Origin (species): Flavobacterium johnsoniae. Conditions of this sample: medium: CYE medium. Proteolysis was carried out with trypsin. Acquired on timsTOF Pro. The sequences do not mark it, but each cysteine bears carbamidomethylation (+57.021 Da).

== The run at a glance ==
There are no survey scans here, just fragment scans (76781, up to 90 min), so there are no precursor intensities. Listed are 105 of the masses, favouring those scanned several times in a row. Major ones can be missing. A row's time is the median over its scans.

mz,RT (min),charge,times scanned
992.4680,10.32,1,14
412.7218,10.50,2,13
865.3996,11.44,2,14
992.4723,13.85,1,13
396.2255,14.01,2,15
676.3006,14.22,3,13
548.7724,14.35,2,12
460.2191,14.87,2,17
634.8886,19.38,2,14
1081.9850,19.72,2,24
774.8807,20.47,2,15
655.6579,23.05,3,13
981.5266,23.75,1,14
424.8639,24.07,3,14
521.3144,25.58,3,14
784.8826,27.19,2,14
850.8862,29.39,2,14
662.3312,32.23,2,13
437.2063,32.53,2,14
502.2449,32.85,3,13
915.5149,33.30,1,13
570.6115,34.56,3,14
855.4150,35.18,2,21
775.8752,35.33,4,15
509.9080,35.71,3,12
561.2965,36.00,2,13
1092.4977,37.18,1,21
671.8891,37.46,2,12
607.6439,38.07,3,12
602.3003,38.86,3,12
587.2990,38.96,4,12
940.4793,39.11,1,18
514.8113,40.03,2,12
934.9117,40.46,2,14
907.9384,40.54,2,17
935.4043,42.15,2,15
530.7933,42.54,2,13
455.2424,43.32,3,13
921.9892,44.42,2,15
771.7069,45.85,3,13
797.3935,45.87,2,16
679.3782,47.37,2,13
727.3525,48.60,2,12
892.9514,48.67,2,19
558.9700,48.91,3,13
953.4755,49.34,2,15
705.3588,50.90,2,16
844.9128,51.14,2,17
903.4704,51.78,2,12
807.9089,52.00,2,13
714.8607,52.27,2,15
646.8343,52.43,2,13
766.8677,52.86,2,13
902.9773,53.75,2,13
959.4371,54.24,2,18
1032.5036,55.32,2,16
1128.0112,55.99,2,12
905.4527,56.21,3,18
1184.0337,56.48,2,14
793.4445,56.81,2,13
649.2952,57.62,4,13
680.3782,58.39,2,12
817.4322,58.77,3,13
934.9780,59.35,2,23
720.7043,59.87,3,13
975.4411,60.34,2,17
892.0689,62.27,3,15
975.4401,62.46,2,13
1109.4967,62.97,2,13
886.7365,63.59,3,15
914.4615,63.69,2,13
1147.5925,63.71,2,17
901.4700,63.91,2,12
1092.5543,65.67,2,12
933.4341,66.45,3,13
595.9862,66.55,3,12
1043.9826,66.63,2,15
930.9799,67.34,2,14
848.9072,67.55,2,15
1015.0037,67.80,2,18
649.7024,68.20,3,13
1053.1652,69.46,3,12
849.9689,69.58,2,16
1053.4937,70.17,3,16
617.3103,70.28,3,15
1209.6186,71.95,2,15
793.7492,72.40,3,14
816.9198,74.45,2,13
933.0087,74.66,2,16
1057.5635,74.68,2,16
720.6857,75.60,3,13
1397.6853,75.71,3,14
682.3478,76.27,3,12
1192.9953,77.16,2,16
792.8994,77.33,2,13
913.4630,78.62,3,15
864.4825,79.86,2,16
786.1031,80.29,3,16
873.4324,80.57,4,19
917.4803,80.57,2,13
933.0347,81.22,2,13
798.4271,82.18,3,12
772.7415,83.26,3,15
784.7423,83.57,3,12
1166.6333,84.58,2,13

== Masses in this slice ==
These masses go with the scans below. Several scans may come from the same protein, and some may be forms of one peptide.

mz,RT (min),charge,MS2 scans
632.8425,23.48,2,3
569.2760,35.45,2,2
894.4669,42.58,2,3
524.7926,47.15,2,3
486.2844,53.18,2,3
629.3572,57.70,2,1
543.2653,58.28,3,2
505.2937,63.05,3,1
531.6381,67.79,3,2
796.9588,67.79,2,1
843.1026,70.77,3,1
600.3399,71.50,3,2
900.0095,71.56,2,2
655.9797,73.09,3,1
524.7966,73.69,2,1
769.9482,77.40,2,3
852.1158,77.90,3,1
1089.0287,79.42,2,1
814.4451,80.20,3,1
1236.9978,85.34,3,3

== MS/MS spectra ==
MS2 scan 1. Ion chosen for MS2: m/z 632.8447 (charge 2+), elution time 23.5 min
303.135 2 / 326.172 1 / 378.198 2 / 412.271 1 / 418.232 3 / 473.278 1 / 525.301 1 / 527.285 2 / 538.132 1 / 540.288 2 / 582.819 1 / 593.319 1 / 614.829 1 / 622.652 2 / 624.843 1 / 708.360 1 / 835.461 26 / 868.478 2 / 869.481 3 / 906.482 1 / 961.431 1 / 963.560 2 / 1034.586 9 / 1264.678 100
Sequence: TEAKPVEISYK
Posterior probability: 99%
From: Peptidase family M28 (SAMN05444388_103440, A0A1M5LFZ9)
Labelled peaks: 835.461 y7, 418.232 y7++, 963.560 y8, 1034.586 y9, 527.285 b5, 378.198 b7++, 868.478 b8, 473.278 y8-H2O++, 1264.678 prec, 326.172 int PVE

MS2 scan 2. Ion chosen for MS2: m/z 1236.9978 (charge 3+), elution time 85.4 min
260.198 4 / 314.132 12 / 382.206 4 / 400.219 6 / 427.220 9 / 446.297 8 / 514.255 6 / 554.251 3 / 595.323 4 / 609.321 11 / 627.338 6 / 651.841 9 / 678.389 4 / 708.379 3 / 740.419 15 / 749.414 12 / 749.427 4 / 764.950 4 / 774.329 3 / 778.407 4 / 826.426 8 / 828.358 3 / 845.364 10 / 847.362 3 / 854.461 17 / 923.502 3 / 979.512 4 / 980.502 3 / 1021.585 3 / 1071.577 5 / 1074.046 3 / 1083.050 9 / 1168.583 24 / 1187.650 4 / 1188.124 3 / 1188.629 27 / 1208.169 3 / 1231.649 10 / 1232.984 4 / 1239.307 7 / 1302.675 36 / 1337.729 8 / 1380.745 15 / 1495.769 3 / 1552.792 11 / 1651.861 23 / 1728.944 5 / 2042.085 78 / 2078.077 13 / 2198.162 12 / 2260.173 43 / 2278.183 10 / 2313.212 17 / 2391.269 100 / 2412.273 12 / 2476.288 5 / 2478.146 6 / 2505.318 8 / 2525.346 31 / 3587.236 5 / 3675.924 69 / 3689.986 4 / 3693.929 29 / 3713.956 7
Sequence: unknown

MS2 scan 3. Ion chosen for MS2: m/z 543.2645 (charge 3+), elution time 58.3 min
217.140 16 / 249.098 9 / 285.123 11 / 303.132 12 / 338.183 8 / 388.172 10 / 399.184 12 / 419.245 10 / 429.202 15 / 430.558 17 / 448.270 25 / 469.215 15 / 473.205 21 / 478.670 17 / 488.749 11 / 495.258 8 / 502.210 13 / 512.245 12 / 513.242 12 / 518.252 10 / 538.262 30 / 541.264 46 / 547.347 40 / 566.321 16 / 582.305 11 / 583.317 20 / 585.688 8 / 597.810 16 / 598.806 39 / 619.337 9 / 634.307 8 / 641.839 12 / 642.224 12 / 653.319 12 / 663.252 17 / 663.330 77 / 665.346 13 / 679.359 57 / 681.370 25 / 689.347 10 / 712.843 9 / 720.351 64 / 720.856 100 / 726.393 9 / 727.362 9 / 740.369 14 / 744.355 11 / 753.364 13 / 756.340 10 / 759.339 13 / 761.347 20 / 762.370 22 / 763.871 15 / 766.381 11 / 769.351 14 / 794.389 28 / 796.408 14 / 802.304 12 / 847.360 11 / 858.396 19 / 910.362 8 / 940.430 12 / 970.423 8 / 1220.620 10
Sequence: STNMLMRDPIMYR
Posterior probability: 99%
From: Glutamine--tRNA ligase (Fjoh_1012, A5FL79)
Labelled peaks: 338.183 y2, 469.215 y3, 582.305 y4, 679.359 y5, 794.389 y6, 541.264 y8++, 597.810 y9++, 663.330 y10++, 720.351 y11++, 303.132 b3, 762.370 y12-NH3++, 285.123 b3-H2O, 720.856 y11++ M+1

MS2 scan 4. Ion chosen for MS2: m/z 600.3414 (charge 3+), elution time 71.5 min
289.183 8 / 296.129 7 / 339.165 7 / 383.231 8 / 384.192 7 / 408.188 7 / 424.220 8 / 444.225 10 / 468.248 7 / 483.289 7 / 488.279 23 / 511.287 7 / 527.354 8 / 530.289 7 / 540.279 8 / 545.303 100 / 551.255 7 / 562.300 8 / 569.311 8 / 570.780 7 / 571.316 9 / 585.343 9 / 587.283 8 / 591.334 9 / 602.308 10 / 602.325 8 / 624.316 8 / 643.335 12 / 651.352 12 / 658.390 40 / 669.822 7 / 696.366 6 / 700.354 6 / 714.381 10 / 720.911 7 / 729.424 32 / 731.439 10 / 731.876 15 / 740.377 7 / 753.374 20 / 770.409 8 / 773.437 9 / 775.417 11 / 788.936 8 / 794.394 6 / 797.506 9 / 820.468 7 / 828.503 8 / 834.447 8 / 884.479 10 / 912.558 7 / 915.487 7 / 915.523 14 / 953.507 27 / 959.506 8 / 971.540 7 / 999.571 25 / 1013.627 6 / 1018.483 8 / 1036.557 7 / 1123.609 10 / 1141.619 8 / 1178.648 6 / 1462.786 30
Sequence: IASGSLGQGLSVALGAAQAK
Posterior probability: 90%
From: Transketolase (SAMN05444388_10326, A0A1M7E1N8)
Labelled peaks: 488.279 y5, 545.303 y6, 658.390 y7, 729.424 y8, 828.503 y9, 915.523 y10, 714.381 b8, 884.479 b10, 1141.619 b13, 834.447 y19-H2O++, 511.287 b6-H2O, 696.366 b8-H2O, 753.374 b9-H2O, 953.507 b11-H2O, 1123.609 b13-H2O

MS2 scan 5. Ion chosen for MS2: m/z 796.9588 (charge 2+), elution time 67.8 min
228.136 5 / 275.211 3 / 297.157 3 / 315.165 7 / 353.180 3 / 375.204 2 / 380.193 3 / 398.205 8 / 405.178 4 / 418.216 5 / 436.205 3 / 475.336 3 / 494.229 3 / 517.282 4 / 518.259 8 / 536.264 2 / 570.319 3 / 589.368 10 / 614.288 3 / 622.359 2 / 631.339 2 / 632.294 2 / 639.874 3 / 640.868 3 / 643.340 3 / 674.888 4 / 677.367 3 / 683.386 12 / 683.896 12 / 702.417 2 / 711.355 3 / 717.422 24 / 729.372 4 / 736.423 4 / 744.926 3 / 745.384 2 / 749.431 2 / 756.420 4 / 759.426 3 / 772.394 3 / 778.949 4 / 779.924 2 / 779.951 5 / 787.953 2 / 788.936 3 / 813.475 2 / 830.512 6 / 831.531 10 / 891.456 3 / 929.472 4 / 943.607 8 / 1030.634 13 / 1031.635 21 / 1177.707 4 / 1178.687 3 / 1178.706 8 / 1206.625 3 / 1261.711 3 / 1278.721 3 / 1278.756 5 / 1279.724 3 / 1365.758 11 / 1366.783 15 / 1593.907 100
Sequence: NISTFSLLQNSLKK
Posterior probability: 99%
From: Glutamine--tRNA ligase (Fjoh_1012, A5FL79)
Labelled peaks: 275.211 y2, 589.368 y5, 717.422 y6, 830.512 y7, 943.607 y8, 1030.634 y9, 1177.707 y10, 1278.756 y11, 639.874 y11++, 1365.758 y12, 683.386 y12++, 228.136 b2, 315.165 b3, 813.475 y7-NH3, 1261.711 y11-NH3, 674.888 y12-NH3++, 297.157 b3-H2O, 398.205 b4-H2O, 632.294 b6-H2O, 745.384 b7-H2O, 787.953 prec-H2O++

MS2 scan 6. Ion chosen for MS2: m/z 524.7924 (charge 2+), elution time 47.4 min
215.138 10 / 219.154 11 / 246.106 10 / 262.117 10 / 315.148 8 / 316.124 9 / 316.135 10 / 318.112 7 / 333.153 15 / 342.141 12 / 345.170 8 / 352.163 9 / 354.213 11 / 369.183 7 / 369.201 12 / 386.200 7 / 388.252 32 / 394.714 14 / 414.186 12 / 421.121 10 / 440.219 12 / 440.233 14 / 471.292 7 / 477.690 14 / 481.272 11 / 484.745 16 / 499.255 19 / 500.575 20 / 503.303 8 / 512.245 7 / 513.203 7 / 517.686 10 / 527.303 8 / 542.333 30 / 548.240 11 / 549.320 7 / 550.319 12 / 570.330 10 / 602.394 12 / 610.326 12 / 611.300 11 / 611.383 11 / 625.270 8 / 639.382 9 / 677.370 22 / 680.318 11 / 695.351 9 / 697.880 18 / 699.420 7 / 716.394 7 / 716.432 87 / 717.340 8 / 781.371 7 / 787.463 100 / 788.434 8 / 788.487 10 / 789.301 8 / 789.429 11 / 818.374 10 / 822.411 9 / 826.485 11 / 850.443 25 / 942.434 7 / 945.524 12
Sequence: NFANTIGIAK
Posterior probability: 99%
From: Glutamine--tRNA ligase (Fjoh_1012, A5FL79)
Labelled peaks: 388.252 y4, 602.394 y6, 716.432 y7, 787.463 y8, 262.117 b2, 333.153 b3, 548.240 b5, 315.148 b3-H2O, 316.124 b3-NH3, 386.200 int NTIG

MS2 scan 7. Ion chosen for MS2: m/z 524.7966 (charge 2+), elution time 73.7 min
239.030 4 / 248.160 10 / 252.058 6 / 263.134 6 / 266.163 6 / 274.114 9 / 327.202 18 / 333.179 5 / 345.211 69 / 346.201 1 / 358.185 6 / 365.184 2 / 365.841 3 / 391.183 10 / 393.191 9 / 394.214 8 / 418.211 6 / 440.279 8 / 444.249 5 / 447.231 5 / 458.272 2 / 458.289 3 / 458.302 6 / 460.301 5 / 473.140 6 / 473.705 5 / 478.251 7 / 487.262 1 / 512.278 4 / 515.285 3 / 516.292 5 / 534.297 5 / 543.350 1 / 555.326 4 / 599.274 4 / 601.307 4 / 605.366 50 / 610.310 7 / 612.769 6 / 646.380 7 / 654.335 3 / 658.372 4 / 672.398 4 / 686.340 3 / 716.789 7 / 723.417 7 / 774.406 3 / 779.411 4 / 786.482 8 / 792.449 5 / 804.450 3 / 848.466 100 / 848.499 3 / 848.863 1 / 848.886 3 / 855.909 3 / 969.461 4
Sequence: SIGWFLPTK
Posterior probability: 99%
From: L,D-TPase catalytic domain-containing protein (Fjoh_1328, A5FKB7)
Labelled peaks: 248.160 y2, 345.211 y3, 458.302 y4, 605.366 y5, 848.466 y7, 327.202 y3-H2O

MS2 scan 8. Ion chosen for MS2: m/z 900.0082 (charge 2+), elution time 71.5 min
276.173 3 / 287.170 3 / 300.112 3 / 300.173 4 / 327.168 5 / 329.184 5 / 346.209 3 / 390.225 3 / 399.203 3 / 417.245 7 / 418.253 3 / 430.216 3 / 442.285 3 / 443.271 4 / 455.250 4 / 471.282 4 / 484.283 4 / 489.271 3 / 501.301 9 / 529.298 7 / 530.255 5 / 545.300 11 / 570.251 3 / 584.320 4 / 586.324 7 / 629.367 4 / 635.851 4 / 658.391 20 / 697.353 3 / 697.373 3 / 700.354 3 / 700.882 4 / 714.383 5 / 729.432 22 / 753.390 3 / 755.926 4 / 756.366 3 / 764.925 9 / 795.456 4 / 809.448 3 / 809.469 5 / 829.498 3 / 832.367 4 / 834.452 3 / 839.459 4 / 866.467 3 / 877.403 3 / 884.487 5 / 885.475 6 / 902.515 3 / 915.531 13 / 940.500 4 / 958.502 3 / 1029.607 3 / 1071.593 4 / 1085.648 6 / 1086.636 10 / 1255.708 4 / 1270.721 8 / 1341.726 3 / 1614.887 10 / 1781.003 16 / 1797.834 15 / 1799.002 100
The same neutral mass as scan 4, in a different charge state and at about the same time. Shared peaks include that scan's b8, b10, y6, y7, y8 and y10.
Sequence: IASGSLGQGLSVALGAAQAK
Posterior probability: 99%
From: Transketolase (SAMN05444388_10326, A0A1M7E1N8)
Labelled peaks: 346.209 y3, 417.245 y4, 545.300 y6, 658.391 y7, 729.432 y8, 915.531 y10, 1085.648 y12, 1270.721 y14, 635.851 y14++, 1614.887 y18, 329.184 b4, 529.298 b6, 586.324 b7, 714.383 b8, 884.487 b10, 755.926 y17-NH3++, 834.452 y19-H2O++, 697.353 b8-NH3, 753.390 b9-H2O, 866.467 b10-H2O, 1799.002 prec

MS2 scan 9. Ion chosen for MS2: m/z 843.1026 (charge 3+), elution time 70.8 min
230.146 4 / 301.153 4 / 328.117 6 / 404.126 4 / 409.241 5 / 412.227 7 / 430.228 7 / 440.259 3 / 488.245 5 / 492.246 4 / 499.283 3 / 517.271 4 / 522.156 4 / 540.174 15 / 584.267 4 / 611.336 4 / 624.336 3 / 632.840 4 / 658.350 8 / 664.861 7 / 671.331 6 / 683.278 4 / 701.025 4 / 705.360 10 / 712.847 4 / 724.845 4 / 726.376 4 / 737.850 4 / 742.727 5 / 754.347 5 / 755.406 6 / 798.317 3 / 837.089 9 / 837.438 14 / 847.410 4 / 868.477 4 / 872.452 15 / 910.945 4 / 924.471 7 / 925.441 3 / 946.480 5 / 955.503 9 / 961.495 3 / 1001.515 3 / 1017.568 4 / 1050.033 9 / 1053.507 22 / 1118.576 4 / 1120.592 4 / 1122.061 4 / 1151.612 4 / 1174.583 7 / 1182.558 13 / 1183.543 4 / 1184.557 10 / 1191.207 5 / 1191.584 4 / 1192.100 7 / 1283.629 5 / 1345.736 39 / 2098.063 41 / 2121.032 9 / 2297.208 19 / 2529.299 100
Relative to scan 1, this peptide measures about 1262.61 Da heavier. Shared peaks include scan 1's b8. Shifted by that mass: scan 1's y7 to 2098.063 (y18 here), y9 to 2297.208 (y20 here).
Sequence: TEAKPVEISYKVEESEVSDFLK
Posterior probability: 99%
From: Peptidase family M28 (SAMN05444388_103440, A0A1M5LFZ9)
Labelled peaks: 837.438 y7, 924.471 y8, 1053.507 y9, 1182.558 y10, 705.360 y12++, 2098.063 y18, 742.727 y19+++, 2297.208 y20, 430.228 b4, 755.406 b7, 868.477 b8, 955.503 b9, 1118.576 b10, 1345.736 b12, 2121.032 b19, 412.227 b4-H2O, 664.861 b12-NH3++, 837.089 prec-H2O+++

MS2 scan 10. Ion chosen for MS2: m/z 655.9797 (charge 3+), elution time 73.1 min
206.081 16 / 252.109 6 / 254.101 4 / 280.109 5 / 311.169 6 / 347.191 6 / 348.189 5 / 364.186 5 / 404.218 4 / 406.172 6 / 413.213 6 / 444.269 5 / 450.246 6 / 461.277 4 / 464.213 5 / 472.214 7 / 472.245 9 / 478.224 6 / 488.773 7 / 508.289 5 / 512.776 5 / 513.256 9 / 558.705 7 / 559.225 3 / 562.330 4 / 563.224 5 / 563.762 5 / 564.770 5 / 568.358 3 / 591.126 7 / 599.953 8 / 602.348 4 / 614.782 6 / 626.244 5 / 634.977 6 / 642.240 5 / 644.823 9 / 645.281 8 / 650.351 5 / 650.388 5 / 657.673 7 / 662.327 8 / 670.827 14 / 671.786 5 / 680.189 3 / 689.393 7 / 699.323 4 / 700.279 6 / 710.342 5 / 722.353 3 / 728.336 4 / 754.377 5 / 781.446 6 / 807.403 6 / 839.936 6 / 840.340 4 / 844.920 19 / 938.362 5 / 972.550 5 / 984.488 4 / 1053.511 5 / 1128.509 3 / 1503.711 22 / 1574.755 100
Sequence: DYLAYITGFDKSNMAEK
Posterior probability: 90%
From: Peptidase family M28 (SAMN05444388_103440, A0A1M5LFZ9)
Labelled peaks: 347.191 y3, 807.403 y7, 563.762 y10++, 670.827 y12++, 1503.711 y13, 1574.755 y14, 364.186 a3, 348.189 int YLA, 461.277 int LAYI

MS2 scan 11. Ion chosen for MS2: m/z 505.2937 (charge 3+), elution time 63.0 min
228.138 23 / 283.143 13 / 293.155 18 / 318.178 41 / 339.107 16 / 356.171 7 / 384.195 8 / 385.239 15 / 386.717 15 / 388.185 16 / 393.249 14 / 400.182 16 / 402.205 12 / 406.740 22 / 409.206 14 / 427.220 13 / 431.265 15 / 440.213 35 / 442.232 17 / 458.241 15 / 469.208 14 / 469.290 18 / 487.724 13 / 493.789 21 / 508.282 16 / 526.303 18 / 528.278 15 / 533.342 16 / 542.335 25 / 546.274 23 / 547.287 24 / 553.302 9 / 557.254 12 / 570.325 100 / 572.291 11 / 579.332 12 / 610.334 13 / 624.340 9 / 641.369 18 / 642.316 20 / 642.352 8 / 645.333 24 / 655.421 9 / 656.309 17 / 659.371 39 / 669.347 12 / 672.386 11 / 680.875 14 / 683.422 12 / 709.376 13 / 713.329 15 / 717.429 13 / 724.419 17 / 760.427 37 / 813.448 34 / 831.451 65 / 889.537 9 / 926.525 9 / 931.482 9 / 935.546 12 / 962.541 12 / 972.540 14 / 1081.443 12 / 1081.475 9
Sequence: KVDNIIATIDLNGK
Posterior probability: 90%
From: Transketolase (SAMN05444388_10326, A0A1M7E1N8)
Labelled peaks: 318.178 y3, 431.265 y4, 659.371 y6, 760.427 y7, 831.451 y8, 570.325 b5, 683.422 b6, 528.278 y5-H2O, 641.369 y6-H2O, 642.352 y6-NH3, 813.448 y8-H2O, 926.525 y9-H2O, 440.213 b4-NH3, 553.302 b5-NH3, 400.182 int DLNG, 442.232 int VDNI

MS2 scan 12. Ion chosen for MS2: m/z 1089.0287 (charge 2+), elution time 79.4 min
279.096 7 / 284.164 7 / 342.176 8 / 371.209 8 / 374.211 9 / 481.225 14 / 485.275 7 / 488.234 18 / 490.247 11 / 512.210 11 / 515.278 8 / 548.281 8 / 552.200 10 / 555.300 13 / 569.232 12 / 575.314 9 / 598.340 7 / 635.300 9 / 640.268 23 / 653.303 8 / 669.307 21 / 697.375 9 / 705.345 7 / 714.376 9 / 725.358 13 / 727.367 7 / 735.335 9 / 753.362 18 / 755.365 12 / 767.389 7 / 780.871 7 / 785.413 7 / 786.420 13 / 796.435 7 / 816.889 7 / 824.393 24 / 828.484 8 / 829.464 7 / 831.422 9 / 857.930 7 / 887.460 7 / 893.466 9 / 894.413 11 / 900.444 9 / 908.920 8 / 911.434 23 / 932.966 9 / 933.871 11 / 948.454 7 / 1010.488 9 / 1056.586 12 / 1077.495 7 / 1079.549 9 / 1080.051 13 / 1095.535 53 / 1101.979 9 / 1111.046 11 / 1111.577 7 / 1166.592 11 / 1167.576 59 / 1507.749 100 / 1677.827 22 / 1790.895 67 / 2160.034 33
Sequence: APNNDQLASALAQNVSTLADY as its M+1 isotope
Posterior probability: 90%
From: Transketolase (SAMN05444388_10326, A0A1M7E1N8)
Labelled peaks: 481.225 y4, 669.307 y6, 1010.488 y9, 512.210 b5, 640.268 b6, 753.362 b7, 824.393 b8, 911.434 b9, 1095.535 b11, 1166.592 b12, 1507.749 b15, 279.096 y2-H2O, 735.335 b7-H2O, 894.413 b9-NH3, 1677.827 b17-H2O, 1790.895 b18-H2O, 725.358 a7, 342.176 int QNV, 569.232 int PNNDQ

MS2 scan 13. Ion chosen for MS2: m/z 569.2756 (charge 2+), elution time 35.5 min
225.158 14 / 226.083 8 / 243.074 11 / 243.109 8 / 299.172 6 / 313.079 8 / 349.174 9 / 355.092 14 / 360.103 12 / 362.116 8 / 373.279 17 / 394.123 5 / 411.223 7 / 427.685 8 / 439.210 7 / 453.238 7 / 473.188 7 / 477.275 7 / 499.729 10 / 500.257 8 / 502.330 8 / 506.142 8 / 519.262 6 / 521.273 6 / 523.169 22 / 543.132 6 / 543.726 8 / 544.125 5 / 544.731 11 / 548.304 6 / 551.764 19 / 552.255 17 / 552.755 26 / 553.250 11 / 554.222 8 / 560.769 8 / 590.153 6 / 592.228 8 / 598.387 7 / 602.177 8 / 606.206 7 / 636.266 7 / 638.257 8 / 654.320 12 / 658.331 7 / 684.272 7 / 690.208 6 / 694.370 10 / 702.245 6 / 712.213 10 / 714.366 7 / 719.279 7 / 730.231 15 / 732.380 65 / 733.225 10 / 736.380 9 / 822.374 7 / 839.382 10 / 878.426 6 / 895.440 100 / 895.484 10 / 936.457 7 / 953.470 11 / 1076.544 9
Sequence: NQYDDEILK
Posterior probability: 99%
From: Glutamine--tRNA ligase (Fjoh_1012, A5FL79)
Labelled peaks: 373.279 y3, 502.330 y4, 732.380 y6, 895.440 y7, 243.109 b2, 714.366 y6-H2O, 878.426 y7-NH3, 226.083 b2-NH3, 560.769 prec-NH3++, 360.103 int DDE, 394.123 int YDD, 473.188 int DDEI, 523.169 int YDDE

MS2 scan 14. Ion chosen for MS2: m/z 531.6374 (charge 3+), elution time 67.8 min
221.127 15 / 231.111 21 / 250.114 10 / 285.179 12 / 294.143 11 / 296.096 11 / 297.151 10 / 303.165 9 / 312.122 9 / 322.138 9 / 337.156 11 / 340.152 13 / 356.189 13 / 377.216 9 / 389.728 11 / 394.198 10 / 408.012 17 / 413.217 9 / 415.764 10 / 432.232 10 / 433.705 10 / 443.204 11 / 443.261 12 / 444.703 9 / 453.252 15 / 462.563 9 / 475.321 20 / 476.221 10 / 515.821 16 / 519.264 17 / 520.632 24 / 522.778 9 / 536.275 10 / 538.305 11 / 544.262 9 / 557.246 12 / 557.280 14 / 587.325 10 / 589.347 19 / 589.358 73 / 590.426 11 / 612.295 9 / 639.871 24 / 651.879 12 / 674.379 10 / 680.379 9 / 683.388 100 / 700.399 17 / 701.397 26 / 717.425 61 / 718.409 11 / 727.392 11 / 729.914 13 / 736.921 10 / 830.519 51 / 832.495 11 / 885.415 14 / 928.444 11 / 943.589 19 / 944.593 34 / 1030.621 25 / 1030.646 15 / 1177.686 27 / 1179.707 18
The same neutral mass as scan 5, in a different charge state and at about the same time. Recurring here: scan 5's y5, y6, y8, y9, y10, y11++ and y12++.
Sequence: NISTFSLLQNSLKK
Posterior probability: 99%
From: Glutamine--tRNA ligase (Fjoh_1012, A5FL79)
Labelled peaks: 475.321 y4, 589.358 y5, 717.425 y6, 415.764 y7++, 943.589 y8, 1030.621 y9, 515.821 y9++, 1177.686 y10, 589.347 y10++, 639.871 y11++, 683.388 y12++, 700.399 y6-NH3, 674.379 y12-H2O++, 297.151 b3-H2O, 356.189 int LQN, 443.261 int NSLK

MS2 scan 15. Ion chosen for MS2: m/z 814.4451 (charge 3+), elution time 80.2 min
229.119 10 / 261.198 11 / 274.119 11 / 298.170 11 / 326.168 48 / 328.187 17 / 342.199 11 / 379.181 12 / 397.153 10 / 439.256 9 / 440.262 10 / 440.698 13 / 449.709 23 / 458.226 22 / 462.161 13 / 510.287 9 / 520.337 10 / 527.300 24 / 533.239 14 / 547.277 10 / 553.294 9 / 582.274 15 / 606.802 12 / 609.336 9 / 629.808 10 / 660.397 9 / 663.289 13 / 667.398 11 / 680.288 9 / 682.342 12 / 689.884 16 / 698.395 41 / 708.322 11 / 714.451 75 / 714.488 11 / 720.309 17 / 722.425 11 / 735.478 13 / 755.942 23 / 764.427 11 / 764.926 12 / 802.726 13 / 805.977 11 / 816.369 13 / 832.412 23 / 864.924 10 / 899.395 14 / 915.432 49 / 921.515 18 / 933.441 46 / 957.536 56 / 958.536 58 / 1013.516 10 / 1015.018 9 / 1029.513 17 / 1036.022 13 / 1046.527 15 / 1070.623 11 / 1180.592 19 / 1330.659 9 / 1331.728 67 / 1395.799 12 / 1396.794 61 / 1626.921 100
Sequence: QYQNQGLTLPDLINEGNLGLIK
Posterior probability: 60%
From: RNA polymerase primary sigma factor (rpoD, Q5ICN4), if the peptide is right
Labelled peaks: 714.451 y7, 957.536 y9, 1070.623 y10, 698.395 y13++, 933.441 b8, 1046.527 b9, 527.300 y10-NH3++, 689.884 y13-NH3++, 274.119 b2-H2O, 915.432 b8-H2O, 439.256 int LPDL, 553.294 int PDLIN, 682.342 int PDLINE, 958.536 y9 M+1

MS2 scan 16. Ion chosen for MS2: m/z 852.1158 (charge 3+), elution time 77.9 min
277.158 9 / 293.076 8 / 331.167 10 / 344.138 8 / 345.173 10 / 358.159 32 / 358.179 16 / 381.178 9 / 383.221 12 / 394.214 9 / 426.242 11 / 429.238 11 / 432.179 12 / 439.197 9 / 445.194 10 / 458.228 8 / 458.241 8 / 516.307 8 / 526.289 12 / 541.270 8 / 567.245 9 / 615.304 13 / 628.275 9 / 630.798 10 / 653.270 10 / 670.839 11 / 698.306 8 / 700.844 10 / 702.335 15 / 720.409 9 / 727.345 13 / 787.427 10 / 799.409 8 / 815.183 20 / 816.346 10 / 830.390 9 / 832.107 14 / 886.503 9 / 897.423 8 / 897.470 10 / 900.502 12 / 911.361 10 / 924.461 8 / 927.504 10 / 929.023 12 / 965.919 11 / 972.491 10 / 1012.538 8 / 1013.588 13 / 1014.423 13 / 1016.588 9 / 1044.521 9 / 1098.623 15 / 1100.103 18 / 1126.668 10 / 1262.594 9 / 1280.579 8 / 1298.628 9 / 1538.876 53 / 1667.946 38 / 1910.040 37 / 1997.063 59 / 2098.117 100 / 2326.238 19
Sequence: LDEVTSGWQPSDLIIIAARPGMGK
Posterior probability: 90%
From: Replicative DNA helicase (SAMN05444388_10320, A0A1M7E2D5)
Labelled peaks: 787.427 y8, 394.214 y8++, 900.502 y9, 1013.588 y10, 1126.668 y11, 1538.876 y15, 1910.040 y18, 1997.063 y19, 2098.117 y20, 2326.238 y22, 358.159 b3, 702.335 b7, 429.238 int SDLI, 445.194 int DEVT, 526.289 int PSDLI

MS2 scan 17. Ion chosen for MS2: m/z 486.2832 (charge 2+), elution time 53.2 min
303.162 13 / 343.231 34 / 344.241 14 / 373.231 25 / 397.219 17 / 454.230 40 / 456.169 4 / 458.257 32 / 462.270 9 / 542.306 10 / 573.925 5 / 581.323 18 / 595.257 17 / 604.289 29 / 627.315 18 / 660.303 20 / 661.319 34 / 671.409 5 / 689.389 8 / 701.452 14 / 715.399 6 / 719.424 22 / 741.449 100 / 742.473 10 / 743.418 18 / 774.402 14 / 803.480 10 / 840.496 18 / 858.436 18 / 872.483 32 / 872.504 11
Sequence: VMAVLDPVK
Posterior probability: 99%
From: Glutamine--tRNA ligase (Fjoh_1012, A5FL79)
Labelled peaks: 343.231 y3, 458.257 y4, 741.449 y7, 872.483 y8

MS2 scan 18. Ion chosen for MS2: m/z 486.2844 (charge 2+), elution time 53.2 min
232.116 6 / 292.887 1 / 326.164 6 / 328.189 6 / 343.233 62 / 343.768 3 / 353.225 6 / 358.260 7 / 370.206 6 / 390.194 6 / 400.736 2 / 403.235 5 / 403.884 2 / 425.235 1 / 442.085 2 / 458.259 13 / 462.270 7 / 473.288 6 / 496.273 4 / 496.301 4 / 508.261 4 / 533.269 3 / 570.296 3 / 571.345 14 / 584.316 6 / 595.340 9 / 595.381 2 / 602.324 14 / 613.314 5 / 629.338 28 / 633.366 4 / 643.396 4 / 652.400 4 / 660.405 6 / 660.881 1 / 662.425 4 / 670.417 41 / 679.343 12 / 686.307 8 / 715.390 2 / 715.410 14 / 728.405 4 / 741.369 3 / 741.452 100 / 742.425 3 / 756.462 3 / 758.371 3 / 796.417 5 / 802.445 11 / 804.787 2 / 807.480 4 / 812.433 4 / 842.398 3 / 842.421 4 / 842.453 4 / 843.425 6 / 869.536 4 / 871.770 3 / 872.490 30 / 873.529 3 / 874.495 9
Same precursor as scan 17 and at about the same time. Shared peaks include that scan's y3, y4, y7 and y8.
Sequence: VMAVLDPVK
Posterior probability: 99%
From: Glutamine--tRNA ligase (Fjoh_1012, A5FL79)
Labelled peaks: 343.233 y3, 458.259 y4, 571.345 y5, 670.417 y6, 741.452 y7, 872.490 y8, 629.338 b6, 652.400 y6-H2O, 496.301 b5-H2O, 328.189 int VLD

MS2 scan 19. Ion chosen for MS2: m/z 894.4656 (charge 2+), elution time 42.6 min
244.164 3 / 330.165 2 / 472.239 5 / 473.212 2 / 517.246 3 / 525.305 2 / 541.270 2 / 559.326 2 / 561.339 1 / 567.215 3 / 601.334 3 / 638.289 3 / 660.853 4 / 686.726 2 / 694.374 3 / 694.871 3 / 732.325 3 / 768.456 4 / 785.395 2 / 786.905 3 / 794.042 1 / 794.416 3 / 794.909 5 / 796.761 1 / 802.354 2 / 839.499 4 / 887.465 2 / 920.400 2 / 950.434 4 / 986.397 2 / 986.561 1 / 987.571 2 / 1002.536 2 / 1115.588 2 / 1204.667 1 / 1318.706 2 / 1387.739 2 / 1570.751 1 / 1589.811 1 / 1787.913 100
Sequence: TVEAADSQFAPLGEKPK
Posterior probability: 99%
From: Biotin synthase (bioB, A5FLT1)
Labelled peaks: 244.164 y2, 768.456 y7, 839.499 y8, 986.561 y9, 601.334 y11++, 1387.739 y13, 694.374 y13++, 794.416 y15++, 330.165 b3, 472.239 b5, 802.354 b8, 1570.751 y15-NH3, 785.395 y15-H2O++, 1787.913 prec, 694.871 y13++ M+1

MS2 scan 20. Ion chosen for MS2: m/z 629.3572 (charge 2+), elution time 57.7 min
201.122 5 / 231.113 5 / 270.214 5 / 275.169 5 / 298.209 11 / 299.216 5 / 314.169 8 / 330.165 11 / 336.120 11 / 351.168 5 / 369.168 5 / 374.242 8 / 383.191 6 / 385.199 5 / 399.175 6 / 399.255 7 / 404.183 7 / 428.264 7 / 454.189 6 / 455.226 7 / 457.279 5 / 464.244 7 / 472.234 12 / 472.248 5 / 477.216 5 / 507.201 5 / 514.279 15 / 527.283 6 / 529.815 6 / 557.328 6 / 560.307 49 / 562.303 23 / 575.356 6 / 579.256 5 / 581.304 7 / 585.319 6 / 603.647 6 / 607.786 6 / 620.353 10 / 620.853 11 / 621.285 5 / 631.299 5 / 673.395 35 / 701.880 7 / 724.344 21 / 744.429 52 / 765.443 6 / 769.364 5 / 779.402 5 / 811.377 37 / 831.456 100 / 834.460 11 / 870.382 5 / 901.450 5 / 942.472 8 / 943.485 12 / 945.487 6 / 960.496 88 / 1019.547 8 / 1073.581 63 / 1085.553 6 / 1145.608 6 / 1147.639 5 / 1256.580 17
Sequence: IAIESAIGENIK
Posterior probability: 99%
From: Glutamine--tRNA ligase (Fjoh_1012, A5FL79)
Labelled peaks: 374.242 y3, 560.307 y5, 673.395 y6, 744.429 y7, 831.456 y8, 960.496 y9, 1073.581 y10, 298.209 b3, 514.279 b5, 585.319 b6, 942.472 y9-H2O, 943.485 y9-NH3, 472.234 y9-NH3++, 270.214 a3, 557.328 a6, 620.353 prec-H2O++, 620.853 prec-NH3++, 314.169 int AIE, 330.165 int IES

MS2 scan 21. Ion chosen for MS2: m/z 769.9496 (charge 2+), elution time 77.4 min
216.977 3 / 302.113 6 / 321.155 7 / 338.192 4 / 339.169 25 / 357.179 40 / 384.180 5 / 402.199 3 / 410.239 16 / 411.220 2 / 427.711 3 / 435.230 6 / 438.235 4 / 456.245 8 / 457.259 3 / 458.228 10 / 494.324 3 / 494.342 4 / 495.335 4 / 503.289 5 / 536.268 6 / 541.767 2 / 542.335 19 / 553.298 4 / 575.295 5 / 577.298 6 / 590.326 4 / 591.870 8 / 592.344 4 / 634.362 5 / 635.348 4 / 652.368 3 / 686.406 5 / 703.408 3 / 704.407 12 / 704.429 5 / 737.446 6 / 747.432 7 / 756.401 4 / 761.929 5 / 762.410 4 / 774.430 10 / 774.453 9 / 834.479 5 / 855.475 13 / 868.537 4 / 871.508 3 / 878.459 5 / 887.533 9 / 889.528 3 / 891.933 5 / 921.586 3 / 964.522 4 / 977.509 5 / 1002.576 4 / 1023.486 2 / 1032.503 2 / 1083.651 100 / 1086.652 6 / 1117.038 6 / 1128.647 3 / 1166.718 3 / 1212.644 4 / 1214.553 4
Sequence: ELNVPVIALSQLSR
Posterior probability: 99%
From: Replicative DNA helicase (SAMN05444388_10320, A0A1M7E2D5)
Labelled peaks: 503.289 y4, 590.326 y5, 703.408 y6, 774.453 y7, 887.533 y8, 1083.651 y10, 542.335 y10++, 591.870 y11++, 357.179 b3, 456.245 b4, 553.298 b5, 652.368 b6, 339.169 b3-H2O, 438.235 b4-H2O, 536.268 b5-NH3, 634.362 b6-H2O, 635.348 b6-NH3, 747.432 b7-H2O, 410.239 int NVPV

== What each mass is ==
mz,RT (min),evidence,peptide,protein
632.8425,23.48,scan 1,TEAKPVEISYK,Peptidase family M28 (A0A1M5LFZ9)
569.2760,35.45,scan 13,NQYDDEILK,Glutamine--tRNA ligase (A5FL79)
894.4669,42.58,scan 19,TVEAADSQFAPLGEKPK,bioB
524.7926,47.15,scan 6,NFANTIGIAK,Glutamine--tRNA ligase (A5FL79)
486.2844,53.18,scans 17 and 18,VMAVLDPVK,Glutamine--tRNA ligase (A5FL79)
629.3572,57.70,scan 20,IAIESAIGENIK,Glutamine--tRNA ligase (A5FL79)
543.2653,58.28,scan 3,STNMLMRDPIMYR,Glutamine--tRNA ligase (A5FL79)
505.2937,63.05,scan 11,KVDNIIATIDLNGK,Transketolase (A0A1M7E1N8)
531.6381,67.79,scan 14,NISTFSLLQNSLKK,Glutamine--tRNA ligase (A5FL79)
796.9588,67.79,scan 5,NISTFSLLQNSLKK,Glutamine--tRNA ligase (A5FL79)
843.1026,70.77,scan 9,TEAKPVEISYKVEESEVSDFLK,Peptidase family M28 (A0A1M5LFZ9)
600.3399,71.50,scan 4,IASGSLGQGLSVALGAAQAK,Transketolase (A0A1M7E1N8)
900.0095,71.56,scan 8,IASGSLGQGLSVALGAAQAK,Transketolase (A0A1M7E1N8)
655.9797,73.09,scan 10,DYLAYITGFDKSNMAEK,Peptidase family M28 (A0A1M5LFZ9)
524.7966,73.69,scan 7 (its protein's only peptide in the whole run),SIGWFLPTK,"L,D-TPase catalytic domain-containing protein (A5FKB7) (rests on one peptide)"
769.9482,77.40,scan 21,ELNVPVIALSQLSR,Replicative DNA helicase (A0A1M7E2D5)
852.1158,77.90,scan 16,LDEVTSGWQPSDLIIIAARPGMGK,Replicative DNA helicase (A0A1M7E2D5)
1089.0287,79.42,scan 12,APNNDQLASALAQNVSTLADY as its M+1 isotope,Transketolase (A0A1M7E1N8)
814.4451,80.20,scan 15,QYQNQGLTLPDLINEGNLGLIK (uncertain),"rpoD, if the peptide is right"
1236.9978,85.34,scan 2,unassigned,-

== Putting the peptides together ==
- Scans 1, 9 and 10: 3 peptides of Peptidase family M28 (SAMN05444388_103440, A0A1M5LFZ9). These scans cover residues 29-50 and 216-232 of its 325 residues.
- Scans 3, 5, 6, 13, 14, 17, 18 and 20: 6 peptides of Glutamine--tRNA ligase (Fjoh_1012, A5FL79). These scans cover residues 180-192, 310-319, 344-352, 585-610 and 674-682 of its 705 residues.
- Scans 4, 8, 11 and 12: 3 peptides of Transketolase (SAMN05444388_10326, A0A1M7E1N8). These scans cover residues 116-135, 169-182 and 262-282 of its 282 residues.
- Scans 16 and 21: 2 peptides of Replicative DNA helicase (SAMN05444388_10320, A0A1M7E2D5). These scans cover residues 208-231 and 369-382 of its 514 residues.